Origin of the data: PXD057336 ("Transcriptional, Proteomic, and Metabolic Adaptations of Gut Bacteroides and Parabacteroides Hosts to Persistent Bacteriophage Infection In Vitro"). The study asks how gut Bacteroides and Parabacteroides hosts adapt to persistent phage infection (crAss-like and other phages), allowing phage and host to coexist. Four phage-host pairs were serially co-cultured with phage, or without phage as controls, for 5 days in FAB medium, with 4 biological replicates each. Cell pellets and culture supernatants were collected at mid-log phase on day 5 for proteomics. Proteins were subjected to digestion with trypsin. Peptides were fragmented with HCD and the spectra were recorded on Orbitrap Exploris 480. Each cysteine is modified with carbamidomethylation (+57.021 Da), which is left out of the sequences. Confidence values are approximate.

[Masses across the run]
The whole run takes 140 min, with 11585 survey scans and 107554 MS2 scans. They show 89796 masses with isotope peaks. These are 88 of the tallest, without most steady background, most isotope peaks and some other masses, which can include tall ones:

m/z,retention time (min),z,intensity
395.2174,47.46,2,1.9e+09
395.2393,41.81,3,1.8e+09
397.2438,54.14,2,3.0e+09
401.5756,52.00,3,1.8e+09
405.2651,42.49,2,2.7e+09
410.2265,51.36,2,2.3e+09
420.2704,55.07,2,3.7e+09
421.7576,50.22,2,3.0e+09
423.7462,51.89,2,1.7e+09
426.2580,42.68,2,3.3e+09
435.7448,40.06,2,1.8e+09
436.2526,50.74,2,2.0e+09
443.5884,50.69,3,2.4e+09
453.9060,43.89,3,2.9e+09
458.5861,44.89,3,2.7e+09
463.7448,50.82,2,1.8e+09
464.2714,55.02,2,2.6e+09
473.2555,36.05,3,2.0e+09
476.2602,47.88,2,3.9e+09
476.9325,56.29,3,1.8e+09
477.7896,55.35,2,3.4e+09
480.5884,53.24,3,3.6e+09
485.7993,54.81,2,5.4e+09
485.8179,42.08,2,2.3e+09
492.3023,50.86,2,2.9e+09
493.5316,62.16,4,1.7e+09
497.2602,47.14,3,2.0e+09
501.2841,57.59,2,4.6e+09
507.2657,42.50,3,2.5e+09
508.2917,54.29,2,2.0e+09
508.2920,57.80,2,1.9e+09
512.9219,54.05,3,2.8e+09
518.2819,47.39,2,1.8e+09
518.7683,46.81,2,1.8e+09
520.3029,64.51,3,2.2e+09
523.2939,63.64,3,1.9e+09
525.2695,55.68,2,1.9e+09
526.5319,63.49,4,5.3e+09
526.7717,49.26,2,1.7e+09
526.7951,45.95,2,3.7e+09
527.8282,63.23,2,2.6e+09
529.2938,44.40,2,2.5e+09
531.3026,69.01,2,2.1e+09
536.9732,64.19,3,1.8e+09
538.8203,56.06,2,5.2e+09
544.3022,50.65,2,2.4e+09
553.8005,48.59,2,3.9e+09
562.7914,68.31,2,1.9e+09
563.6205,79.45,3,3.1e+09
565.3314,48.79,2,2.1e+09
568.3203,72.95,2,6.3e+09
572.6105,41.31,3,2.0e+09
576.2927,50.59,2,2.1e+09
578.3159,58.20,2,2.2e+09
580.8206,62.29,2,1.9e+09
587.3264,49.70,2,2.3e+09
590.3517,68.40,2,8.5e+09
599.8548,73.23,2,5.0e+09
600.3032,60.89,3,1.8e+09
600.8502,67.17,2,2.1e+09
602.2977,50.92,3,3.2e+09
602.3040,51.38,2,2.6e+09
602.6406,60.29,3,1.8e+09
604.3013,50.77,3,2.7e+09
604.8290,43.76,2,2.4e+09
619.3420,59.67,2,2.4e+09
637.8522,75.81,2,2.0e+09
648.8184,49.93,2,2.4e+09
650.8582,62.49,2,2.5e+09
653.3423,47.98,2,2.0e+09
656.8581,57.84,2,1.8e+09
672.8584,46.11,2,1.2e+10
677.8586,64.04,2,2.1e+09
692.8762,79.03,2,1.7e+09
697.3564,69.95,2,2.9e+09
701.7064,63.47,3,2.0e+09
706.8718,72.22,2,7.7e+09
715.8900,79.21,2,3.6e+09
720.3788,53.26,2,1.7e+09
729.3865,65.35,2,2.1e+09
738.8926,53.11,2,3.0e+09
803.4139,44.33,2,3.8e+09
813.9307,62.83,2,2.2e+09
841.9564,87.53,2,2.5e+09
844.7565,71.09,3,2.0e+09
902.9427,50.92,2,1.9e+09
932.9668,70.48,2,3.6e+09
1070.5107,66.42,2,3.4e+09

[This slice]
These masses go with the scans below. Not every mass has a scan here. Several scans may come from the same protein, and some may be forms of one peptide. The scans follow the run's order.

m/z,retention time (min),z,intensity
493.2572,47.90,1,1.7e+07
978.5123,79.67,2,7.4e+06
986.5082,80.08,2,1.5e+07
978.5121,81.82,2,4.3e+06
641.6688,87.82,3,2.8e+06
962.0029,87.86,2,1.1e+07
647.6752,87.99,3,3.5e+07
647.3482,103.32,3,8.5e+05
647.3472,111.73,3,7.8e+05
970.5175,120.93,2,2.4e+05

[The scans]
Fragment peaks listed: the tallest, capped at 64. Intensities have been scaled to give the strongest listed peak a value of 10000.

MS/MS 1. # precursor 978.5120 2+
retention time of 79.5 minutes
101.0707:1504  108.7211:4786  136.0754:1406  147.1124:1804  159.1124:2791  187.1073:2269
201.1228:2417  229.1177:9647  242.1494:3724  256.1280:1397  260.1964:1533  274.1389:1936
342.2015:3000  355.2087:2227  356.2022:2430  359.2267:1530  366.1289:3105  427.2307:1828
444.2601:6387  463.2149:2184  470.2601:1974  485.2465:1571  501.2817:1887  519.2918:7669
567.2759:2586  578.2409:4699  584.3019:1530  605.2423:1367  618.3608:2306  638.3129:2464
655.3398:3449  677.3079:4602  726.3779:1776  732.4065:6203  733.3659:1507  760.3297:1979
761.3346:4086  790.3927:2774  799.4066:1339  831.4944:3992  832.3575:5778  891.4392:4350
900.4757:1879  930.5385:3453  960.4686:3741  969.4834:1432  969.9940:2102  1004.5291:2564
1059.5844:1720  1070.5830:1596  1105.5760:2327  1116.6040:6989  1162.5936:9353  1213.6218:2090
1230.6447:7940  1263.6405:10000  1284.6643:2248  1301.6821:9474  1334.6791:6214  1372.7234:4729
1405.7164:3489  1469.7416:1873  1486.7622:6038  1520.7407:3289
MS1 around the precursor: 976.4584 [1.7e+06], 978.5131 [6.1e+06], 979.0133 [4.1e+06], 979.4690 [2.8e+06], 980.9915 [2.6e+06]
Fragment annotation:
y1 147.1124
y2 260.1964
y4 519.2918
y5 618.3608
y6 732.4065
y8 930.5385
y9 1059.5844
y10 1116.6040
y11 1230.6447
y12 1301.6821
y13 1372.7234
y14 1486.7622
b2 229.1177
b3 342.2015
b4 470.2601
b5 584.3019
b6 655.3398
b7 726.3779
y3-H2O 444.2601
y4-H2O 501.2817
y11-NH3 1213.6218
y12-NH3 1284.6643
y14-NH3 1469.7416
y15-NH3++ 799.4066
b5-NH3 567.2759
b6-NH3 638.3129
a2 201.1228
precursor-NH3++ 969.9940
internal LQ 242.1494
internal LQNA 427.2307
imm. Q 101.0707
Peptide: VELQNAANGEVVNVGW[Oxidation]IK
Probability: 75%
Other candidates: none close

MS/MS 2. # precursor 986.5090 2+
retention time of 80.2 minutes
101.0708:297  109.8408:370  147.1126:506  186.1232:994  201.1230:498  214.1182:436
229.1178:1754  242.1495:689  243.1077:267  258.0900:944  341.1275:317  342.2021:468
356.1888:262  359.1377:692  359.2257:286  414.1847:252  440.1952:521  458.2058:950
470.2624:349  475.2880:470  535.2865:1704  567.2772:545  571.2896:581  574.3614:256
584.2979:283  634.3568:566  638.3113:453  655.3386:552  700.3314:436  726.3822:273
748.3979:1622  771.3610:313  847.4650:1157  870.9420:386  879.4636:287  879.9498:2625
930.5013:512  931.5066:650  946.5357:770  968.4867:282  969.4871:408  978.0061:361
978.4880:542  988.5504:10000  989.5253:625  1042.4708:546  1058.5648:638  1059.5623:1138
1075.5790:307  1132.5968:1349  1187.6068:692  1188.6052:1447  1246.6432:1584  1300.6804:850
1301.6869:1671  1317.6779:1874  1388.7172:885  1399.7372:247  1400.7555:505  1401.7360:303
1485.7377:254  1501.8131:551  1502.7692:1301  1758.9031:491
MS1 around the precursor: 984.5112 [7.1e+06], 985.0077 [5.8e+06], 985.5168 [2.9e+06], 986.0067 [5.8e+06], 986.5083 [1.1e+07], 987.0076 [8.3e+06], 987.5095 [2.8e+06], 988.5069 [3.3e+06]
Fragment annotation:
y1 147.1126
y4 535.2865
y5 634.3568
y6 748.3979
y7 847.4650
y8 946.5357
y9 1075.5790
y10 1132.5968
y11 1246.6432
y12 1317.6779
y13 1388.7172
y14 1502.7692
b2 229.1178
b3 342.2021
b4 470.2624
b5 584.2979
b6 655.3386
b7 726.3822
y14-NH3 1485.7377
b5-NH3 567.2772
b6-NH3 638.3113
a2 201.1230
precursor-NH3++ 978.0061
internal ANG 243.1077
imm. Q 101.0708
Peptide: VELQNAANGEVVNVGW[Dioxidation]IK
Probability: 85%
Other candidates: none close

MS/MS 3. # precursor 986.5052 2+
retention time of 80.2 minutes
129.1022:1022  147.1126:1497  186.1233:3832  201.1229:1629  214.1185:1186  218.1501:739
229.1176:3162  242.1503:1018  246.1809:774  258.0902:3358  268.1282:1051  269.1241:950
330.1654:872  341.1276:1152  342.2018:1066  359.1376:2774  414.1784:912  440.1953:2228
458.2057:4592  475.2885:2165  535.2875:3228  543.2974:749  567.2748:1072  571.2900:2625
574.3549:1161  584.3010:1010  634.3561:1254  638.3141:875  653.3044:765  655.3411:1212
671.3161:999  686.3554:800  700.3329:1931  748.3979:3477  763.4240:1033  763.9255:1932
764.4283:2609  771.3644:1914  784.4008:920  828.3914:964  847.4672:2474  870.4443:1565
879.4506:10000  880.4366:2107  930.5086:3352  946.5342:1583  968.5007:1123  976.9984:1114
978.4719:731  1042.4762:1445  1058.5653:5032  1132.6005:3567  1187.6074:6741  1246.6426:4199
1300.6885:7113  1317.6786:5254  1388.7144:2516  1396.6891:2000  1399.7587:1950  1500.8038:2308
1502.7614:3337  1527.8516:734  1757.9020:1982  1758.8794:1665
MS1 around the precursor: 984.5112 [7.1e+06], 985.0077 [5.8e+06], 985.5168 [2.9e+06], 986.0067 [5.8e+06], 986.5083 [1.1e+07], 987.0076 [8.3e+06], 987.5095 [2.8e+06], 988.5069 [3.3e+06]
Same precursor as scan 2 and at about the same time. The peaks in common include scan 2's y6, y7, y8, y10, y11, y12, y13 and y14.
Fragment annotation:
y1 147.1126
y4 535.2875
y5 634.3561
y6 748.3979
y7 847.4672
y8 946.5342
y10 1132.6005
y11 1246.6426
y12 1317.6786
y13 1388.7144
y14 1502.7614
b2 229.1176
b3 342.2018
b5 584.3010
b6 655.3411
y1-H2O 129.1022
b5-NH3 567.2748
b6-NH3 638.3141
a2 201.1229
Peptide: VELQNAANGEVVNVGW[Dioxidation]IK
Probability: 85%
Other candidates: none close

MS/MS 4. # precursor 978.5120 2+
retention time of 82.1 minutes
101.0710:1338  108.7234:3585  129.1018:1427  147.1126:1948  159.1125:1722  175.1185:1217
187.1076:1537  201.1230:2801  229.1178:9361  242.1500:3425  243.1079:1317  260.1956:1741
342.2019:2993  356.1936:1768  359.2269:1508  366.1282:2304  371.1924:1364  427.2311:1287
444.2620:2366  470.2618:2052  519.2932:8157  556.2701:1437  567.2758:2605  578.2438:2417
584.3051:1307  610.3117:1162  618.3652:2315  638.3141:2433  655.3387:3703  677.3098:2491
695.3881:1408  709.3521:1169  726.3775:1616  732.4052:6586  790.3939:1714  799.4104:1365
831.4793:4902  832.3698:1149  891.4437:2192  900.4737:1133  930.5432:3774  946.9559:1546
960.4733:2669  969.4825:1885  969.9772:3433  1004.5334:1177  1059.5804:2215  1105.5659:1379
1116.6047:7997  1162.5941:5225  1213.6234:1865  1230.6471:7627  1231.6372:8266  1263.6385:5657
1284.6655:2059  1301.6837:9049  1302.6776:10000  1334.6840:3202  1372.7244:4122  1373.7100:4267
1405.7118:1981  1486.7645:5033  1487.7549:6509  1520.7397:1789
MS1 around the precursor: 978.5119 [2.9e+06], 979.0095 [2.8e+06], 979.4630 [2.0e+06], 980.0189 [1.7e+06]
Against scan 3, the neutral mass is about 15.99 Da lighter. The peaks in common include that scan's b2, b3, b5, b6 and y1. Shifted by that mass: scan 3's y4 to 519.2932, y5 to 618.3652, y6 to 732.4052, y7 to 831.4793, y8 to 930.5432.
Fragment annotation:
y1 147.1126
y2 260.1956
y4 519.2932
y5 618.3652
y6 732.4052
y7 831.4793
y8 930.5432
y9 1059.5804
y10 1116.6047
y11 1230.6471
y12 1301.6837
y13 1372.7244
y14 1486.7645
b2 229.1178
b3 342.2019
b4 470.2618
b5 584.3051
b6 655.3387
b7 726.3775
y1-H2O 129.1018
y3-H2O 444.2620
y11-NH3 1213.6234
y12-NH3 1284.6655
y15-NH3++ 799.4104
b5-NH3 567.2758
b6-NH3 638.3141
b7-NH3 709.3521
a2 201.1230
internal LQ 242.1500
internal QN 243.1079
internal LQN 356.1936
internal ELQ 371.1924
internal LQNA 427.2311
imm. Q 101.0710
y12 iso1 1302.6776
Peptide: VELQNAANGEVVNVGW[Oxidation]IK
Probability: 75%
Other candidates: none close

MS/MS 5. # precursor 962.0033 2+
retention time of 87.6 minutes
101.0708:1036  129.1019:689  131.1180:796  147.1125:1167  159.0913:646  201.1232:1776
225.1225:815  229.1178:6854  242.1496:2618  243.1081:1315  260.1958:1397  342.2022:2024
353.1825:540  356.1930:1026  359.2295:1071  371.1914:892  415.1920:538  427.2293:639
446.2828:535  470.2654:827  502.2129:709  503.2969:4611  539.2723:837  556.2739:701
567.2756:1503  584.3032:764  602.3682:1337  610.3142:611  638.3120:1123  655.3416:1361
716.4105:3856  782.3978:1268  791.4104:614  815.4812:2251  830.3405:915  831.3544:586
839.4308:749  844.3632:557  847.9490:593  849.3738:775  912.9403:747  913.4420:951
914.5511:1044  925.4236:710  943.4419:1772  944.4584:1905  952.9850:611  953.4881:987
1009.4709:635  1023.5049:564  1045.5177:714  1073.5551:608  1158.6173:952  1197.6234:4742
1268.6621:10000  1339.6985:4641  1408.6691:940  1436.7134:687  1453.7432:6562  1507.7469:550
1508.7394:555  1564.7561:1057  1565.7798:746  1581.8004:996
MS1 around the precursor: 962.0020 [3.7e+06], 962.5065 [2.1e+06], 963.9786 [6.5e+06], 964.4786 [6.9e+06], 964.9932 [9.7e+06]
Compared with scan 3, this peptide measures about 49.00 Da lighter. Shared peaks include scan 3's b2, b3, b5, b6 and y1. Moved by the same mass: scan 3's y11 to 1197.6234, y12 to 1268.6621, y13 to 1339.6985, y14 to 1453.7432.
Fragment annotation:
y1 147.1125
y2 260.1958
y3 446.2828
y4 503.2969
y5 602.3682
y6 716.4105
y7 815.4812
y8 914.5511
y11 1197.6234
y12 1268.6621
y13 1339.6985
y14 1453.7432
y15 1581.8004
y15++ 791.4104
y16++ 847.9490
b2 229.1178
b3 342.2022
b4 470.2654
b5 584.3032
b6 655.3416
b10 1009.4709
y1-H2O 129.1019
y14-NH3 1436.7134
y15-NH3 1564.7561
y15-H2O++ 782.3978
y16-NH3++ 839.4308
b5-NH3 567.2756
b6-NH3 638.3120
a2 201.1232
precursor-H2O++ 952.9850
precursor-NH3++ 953.4881
internal LQ 242.1496
internal QN 243.1081
internal ELQ-H2O 353.1825
internal LQN 356.1930
internal ELQ 371.1914
internal LQNA 427.2293
imm. Q 101.0708
imm. W 159.0913
Peptide: VELQNAAN[Ammonia-loss]GEVVNVGWIK
Probability: 70%
Other candidates: none close

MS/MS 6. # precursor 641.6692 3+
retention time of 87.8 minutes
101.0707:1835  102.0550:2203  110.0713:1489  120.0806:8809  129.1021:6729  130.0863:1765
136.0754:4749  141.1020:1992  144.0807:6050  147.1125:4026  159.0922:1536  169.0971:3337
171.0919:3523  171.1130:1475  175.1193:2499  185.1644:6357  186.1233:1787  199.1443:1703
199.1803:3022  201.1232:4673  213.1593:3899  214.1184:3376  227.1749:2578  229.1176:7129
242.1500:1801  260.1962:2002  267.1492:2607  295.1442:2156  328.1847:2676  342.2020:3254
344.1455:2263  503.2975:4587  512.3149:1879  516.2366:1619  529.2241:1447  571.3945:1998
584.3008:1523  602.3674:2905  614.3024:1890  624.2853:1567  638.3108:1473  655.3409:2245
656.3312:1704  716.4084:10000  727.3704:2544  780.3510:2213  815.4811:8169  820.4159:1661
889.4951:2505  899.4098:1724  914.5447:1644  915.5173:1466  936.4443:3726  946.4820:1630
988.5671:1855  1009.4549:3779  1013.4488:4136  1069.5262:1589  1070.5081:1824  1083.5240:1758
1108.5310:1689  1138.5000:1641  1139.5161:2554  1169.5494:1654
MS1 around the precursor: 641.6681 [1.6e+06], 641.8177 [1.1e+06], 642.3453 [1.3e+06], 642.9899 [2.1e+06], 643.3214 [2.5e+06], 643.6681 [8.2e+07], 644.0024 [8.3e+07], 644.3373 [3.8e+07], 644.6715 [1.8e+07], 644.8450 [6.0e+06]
Compared with scan 3, the neutral mass is about 49.01 Da lighter. The peaks in common include scan 3's b2, b3, b5, b6 and y1.
Fragment annotation:
y1 147.1125
y2 260.1962
y4 503.2975
y5 602.3674
y6 716.4084
y7 815.4811
y8 914.5447
y14++ 727.3704
b2 229.1176
b3 342.2020
b5 584.3008
b6 655.3409
b10 1009.4549
b11 1108.5310
y1-H2O 129.1021
y1-NH3 130.0863
b6-NH3 638.3108
a2 201.1232
internal EVV 328.1847
imm. Q 101.0707
imm. E 102.0550
imm. W 159.0922
Peptide: VELQNAAN[Ammonia-loss]GEVVNVGWIK
Probability: 70%
Other candidates: none close

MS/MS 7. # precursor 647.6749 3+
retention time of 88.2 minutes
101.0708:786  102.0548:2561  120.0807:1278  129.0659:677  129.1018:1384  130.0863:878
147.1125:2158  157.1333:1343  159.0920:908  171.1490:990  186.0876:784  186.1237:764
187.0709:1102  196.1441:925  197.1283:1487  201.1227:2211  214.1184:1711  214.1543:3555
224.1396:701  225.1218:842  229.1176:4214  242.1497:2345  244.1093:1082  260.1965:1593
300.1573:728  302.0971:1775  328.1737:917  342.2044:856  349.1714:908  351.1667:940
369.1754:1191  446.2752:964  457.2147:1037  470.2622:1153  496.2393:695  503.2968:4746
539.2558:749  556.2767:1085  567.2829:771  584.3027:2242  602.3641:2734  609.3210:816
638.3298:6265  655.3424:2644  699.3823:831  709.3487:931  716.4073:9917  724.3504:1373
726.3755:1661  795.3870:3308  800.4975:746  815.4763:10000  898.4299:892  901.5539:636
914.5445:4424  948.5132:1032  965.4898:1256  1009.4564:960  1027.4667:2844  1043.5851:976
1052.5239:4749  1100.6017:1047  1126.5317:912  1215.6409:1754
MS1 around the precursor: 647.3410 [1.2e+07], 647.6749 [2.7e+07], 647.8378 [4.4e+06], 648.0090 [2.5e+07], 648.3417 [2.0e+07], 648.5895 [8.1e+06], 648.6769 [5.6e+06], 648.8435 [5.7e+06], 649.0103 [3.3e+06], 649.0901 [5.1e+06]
Against scan 3, the neutral mass is about 30.99 Da lighter. Shared peaks include scan 3's b2, b3, b5, b6 and y1. Shifted by that mass: scan 3's y11 to 1215.6409.
Fragment annotation:
y1 147.1125
y2 260.1965
y3 446.2752
y4 503.2968
y5 602.3641
y6 716.4073
y7 815.4763
y8 914.5445
y9 1043.5851
y10 1100.6017
y11 1215.6409
b2 229.1176
b3 342.2044
b4 470.2622
b5 584.3027
b6 655.3424
b7 726.3755
b9 898.4299
b10 1027.4667
b11 1126.5317
y1-H2O 129.1018
y1-NH3 130.0863
y6-NH3 699.3823
b7-NH3 709.3487
b10-H2O 1009.4564
a2 201.1227
internal NA 186.0876
internal VN-CO 186.1237
internal AN[Deamidated] 187.0709
internal VN 214.1184
internal LQ-CO 214.1543
internal LQ 242.1497
internal GW 244.1093
internal N[Deamidated]GE 302.0971
internal NVGW 457.2147
imm. Q 101.0708
imm. E 102.0548
imm. W 159.0920
Peptide: VELQNAAN[Deamidated]GEVVNVGWIK
Probability: 99%
Other candidates: none close

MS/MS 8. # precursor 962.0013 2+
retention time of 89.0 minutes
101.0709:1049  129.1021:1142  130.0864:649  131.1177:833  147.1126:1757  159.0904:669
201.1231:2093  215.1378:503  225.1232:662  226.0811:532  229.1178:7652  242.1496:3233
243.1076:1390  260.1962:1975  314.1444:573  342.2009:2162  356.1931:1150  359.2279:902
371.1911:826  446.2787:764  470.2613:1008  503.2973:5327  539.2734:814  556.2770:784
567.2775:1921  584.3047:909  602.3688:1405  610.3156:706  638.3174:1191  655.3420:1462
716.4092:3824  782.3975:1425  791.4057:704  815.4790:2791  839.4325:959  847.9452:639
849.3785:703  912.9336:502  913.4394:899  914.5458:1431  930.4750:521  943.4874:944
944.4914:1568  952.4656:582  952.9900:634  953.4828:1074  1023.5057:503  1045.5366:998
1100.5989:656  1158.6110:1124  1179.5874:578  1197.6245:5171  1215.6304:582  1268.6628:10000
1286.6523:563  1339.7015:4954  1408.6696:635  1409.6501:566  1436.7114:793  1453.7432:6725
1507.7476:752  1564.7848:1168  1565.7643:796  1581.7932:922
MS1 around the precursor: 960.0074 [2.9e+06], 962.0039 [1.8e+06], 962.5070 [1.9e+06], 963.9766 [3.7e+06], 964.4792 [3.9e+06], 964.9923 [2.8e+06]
Against scan 7, the neutral mass is about 18.01 Da lighter. Recurring here: that scan's y2, y3, y4, y5, y6, y7, y8 and y10. Moved by the same mass: scan 7's y11 to 1197.6245.
Fragment annotation:
y1 147.1126
y2 260.1962
y3 446.2787
y4 503.2973
y5 602.3688
y6 716.4092
y7 815.4790
y8 914.5458
y10 1100.5989
y11 1197.6245
y12 1268.6628
y13 1339.7015
y14 1453.7432
y15 1581.7932
y15++ 791.4057
y16++ 847.9452
b2 229.1178
b3 342.2009
b4 470.2613
b5 584.3047
b6 655.3420
y1-H2O 129.1021
y1-NH3 130.0864
y14-NH3 1436.7114
y15-NH3 1564.7848
y15-H2O++ 782.3975
y16-NH3++ 839.4325
b5-NH3 567.2775
b6-NH3 638.3174
a2 201.1231
precursor-H2O++ 952.9900
precursor-NH3++ 953.4828
internal AN[Ammonia-loss]G 226.0811
internal LQ 242.1496
internal QN 243.1076
internal QNA 314.1444
internal LQN 356.1931
internal ELQ 371.1911
imm. Q 101.0709
imm. W 159.0904
Peptide: VELQNAAN[Ammonia-loss]GEVVNVGWIK
Probability: 75%
Other candidates: none close

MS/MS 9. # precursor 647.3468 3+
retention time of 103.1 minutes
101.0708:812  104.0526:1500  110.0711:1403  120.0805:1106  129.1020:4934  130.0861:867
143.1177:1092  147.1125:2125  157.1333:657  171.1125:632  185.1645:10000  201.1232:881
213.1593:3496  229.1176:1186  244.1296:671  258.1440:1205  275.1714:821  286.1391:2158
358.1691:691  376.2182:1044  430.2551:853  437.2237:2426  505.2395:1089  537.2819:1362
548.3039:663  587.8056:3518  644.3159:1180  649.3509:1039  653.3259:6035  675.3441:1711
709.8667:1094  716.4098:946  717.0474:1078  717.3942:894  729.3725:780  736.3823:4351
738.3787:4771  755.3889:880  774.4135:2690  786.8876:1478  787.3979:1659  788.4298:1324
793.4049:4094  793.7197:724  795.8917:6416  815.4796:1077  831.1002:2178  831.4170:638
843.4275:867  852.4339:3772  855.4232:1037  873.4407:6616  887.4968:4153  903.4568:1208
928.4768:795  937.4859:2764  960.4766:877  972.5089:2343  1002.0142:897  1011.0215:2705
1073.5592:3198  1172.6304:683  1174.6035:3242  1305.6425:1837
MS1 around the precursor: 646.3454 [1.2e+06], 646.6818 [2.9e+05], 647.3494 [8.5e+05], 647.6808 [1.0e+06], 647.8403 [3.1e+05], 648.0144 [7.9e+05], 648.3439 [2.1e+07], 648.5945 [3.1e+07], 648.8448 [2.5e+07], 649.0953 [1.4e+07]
Compared with scan 7, this peptide measures about 0.98 Da lighter. The peaks in common include that scan's b2, y1, y6 and y7.
Fragment annotation:
y1 147.1125
y6 716.4098
y7 815.4796
b2 229.1176
y1-H2O 129.1020
y1-NH3 130.0861
a2 201.1232
imm. Q 101.0708
Peptide: VELQNAANGEVVNVGWIK
Probability: 60%
Other candidates: none close
Looks chimeric with: VLNDKFGILDGLMTTVHSTTATQK/4 at m/z 648.34, with b2 213.1593, y2 275.1714, y3 376.2182, y5 548.3039, y6 649.3509, b6 717.3942, y7 736.3823, b7 774.4135, y8 873.4407, b8 887.4968, y9 972.5089, y10 1073.5592, b11 1172.6304, y11 1174.6035, y12 1305.6425

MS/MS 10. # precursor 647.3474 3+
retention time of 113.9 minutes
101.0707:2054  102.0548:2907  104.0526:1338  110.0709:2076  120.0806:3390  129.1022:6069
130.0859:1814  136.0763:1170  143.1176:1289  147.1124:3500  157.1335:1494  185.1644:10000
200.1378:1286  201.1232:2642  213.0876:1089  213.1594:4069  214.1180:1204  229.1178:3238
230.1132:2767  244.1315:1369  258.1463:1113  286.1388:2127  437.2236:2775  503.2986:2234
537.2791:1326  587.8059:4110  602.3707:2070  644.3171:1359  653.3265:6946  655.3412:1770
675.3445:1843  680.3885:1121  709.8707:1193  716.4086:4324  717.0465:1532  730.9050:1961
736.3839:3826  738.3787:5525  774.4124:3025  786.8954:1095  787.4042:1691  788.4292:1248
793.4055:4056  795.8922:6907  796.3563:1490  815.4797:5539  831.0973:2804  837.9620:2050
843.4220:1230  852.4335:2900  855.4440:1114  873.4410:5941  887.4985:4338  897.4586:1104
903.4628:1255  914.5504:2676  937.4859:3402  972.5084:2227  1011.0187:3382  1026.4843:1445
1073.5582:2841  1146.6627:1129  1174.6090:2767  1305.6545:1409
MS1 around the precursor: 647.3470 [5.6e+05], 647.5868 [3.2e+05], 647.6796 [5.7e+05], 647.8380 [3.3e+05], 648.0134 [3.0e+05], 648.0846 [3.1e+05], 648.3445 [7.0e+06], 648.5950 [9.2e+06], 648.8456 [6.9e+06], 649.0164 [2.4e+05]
Compared with scan 7, the neutral mass is about 0.98 Da lighter. The peaks in common include that scan's b2, b6, y1, y4, y5, y6, y7 and y8. Moved by the same mass: scan 7's b9 to 897.4586, b10 to 1026.4843.
Fragment annotation:
y1 147.1124
y4 503.2986
y5 602.3707
y6 716.4086
y7 815.4797
y8 914.5504
b2 229.1178
b6 655.3412
b9 897.4586
b10 1026.4843
y1-H2O 129.1022
y1-NH3 130.0859
a2 201.1232
imm. Q 101.0707
imm. E 102.0548
Peptide: VELQNAANGEVVNVGWIK
Probability: 99%
Other candidates: none close
Looks chimeric with: VLNDKFGILDGLMTTVHSTTATQK/4 at m/z 648.34, with b2 213.1594, y7 736.3839, b7 774.4124, y8 873.4410, b8 887.4985, y9 972.5084, y10 1073.5582, y11 1174.6090, y12 1305.6545

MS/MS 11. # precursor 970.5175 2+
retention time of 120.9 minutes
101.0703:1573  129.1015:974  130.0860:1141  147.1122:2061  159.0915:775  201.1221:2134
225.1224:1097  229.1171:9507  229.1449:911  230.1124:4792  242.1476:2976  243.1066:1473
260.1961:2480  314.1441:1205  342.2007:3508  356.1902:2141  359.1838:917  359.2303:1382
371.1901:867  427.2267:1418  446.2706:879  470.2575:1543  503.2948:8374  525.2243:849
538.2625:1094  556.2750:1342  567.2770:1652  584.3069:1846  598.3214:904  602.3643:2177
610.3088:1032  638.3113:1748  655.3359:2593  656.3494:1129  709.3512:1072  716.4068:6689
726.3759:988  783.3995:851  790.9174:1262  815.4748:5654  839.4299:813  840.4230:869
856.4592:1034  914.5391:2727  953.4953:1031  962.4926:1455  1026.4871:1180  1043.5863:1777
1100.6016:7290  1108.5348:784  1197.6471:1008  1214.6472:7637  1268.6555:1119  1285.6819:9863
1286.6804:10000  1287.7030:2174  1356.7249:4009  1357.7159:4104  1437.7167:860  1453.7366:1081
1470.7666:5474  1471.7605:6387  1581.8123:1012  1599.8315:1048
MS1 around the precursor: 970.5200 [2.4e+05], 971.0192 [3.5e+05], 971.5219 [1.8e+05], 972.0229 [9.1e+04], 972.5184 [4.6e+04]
The same neutral mass as scan 10, in a different charge state, but 7 min later. The peaks in common include scan 10's b6, b10, y1, y4, y5, y6, y7 and y8.
Fragment annotation:
y1 147.1122
y2 260.1961
y3 446.2706
y4 503.2948
y5 602.3643
y6 716.4068
y7 815.4748
y8 914.5391
y9 1043.5863
y10 1100.6016
y11 1214.6472
y12 1285.6819
y13 1356.7249
y14 1470.7666
y16++ 856.4592
b2 229.1171
b3 342.2007
b4 470.2575
b5 584.3069
b6 655.3359
b7 726.3759
b8 840.4230
b10 1026.4871
b14 1437.7167
y1-H2O 129.1015
y1-NH3 130.0860
y12-NH3 1268.6555
y14-NH3 1453.7366
y15-NH3 1581.8123
y15-H2O++ 790.9174
b5-NH3 567.2770
b6-NH3 638.3113
b7-NH3 709.3512
b11-NH3 1108.5348
a2 201.1221
internal LQ 242.1476
internal QN 243.1066
internal QNA 314.1441
internal LQN 356.1902
internal ELQ 371.1901
internal LQNA 427.2267
imm. Q 101.0703
imm. W 159.0915
y12 iso1 1286.6804
y14 iso1 1471.7605
Peptide: VELQNAANGEVVNVGWIK
Probability: 99%
Other candidates: none close

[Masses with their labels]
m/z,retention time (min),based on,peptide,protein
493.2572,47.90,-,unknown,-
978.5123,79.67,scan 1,VELQNAANGEVVNVGW[Oxidation]IK (uncertain),"DUF4988 domain-containing protein (A0A412P9Z9), if the peptide is right"
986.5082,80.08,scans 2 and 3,VELQNAANGEVVNVGW[Dioxidation]IK,DUF4988 domain-containing protein (A0A412P9Z9)
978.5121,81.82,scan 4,VELQNAANGEVVNVGW[Oxidation]IK (uncertain),"DUF4988 domain-containing protein (A0A412P9Z9), if the peptide is right"
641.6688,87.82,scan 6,VELQNAAN[Ammonia-loss]GEVVNVGWIK (uncertain),"DUF4988 domain-containing protein (A0A412P9Z9), if the peptide is right"
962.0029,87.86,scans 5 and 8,VELQNAAN[Ammonia-loss]GEVVNVGWIK (uncertain),"DUF4988 domain-containing protein (A0A412P9Z9), if the peptide is right"
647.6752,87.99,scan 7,VELQNAAN[Deamidated]GEVVNVGWIK,DUF4988 domain-containing protein (A0A412P9Z9)
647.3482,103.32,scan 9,VELQNAANGEVVNVGWIK (uncertain),"DUF4988 domain-containing protein (A0A412P9Z9), if the peptide is right"
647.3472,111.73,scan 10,VELQNAANGEVVNVGWIK,DUF4988 domain-containing protein (A0A412P9Z9)
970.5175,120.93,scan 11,VELQNAANGEVVNVGWIK,DUF4988 domain-containing protein (A0A412P9Z9)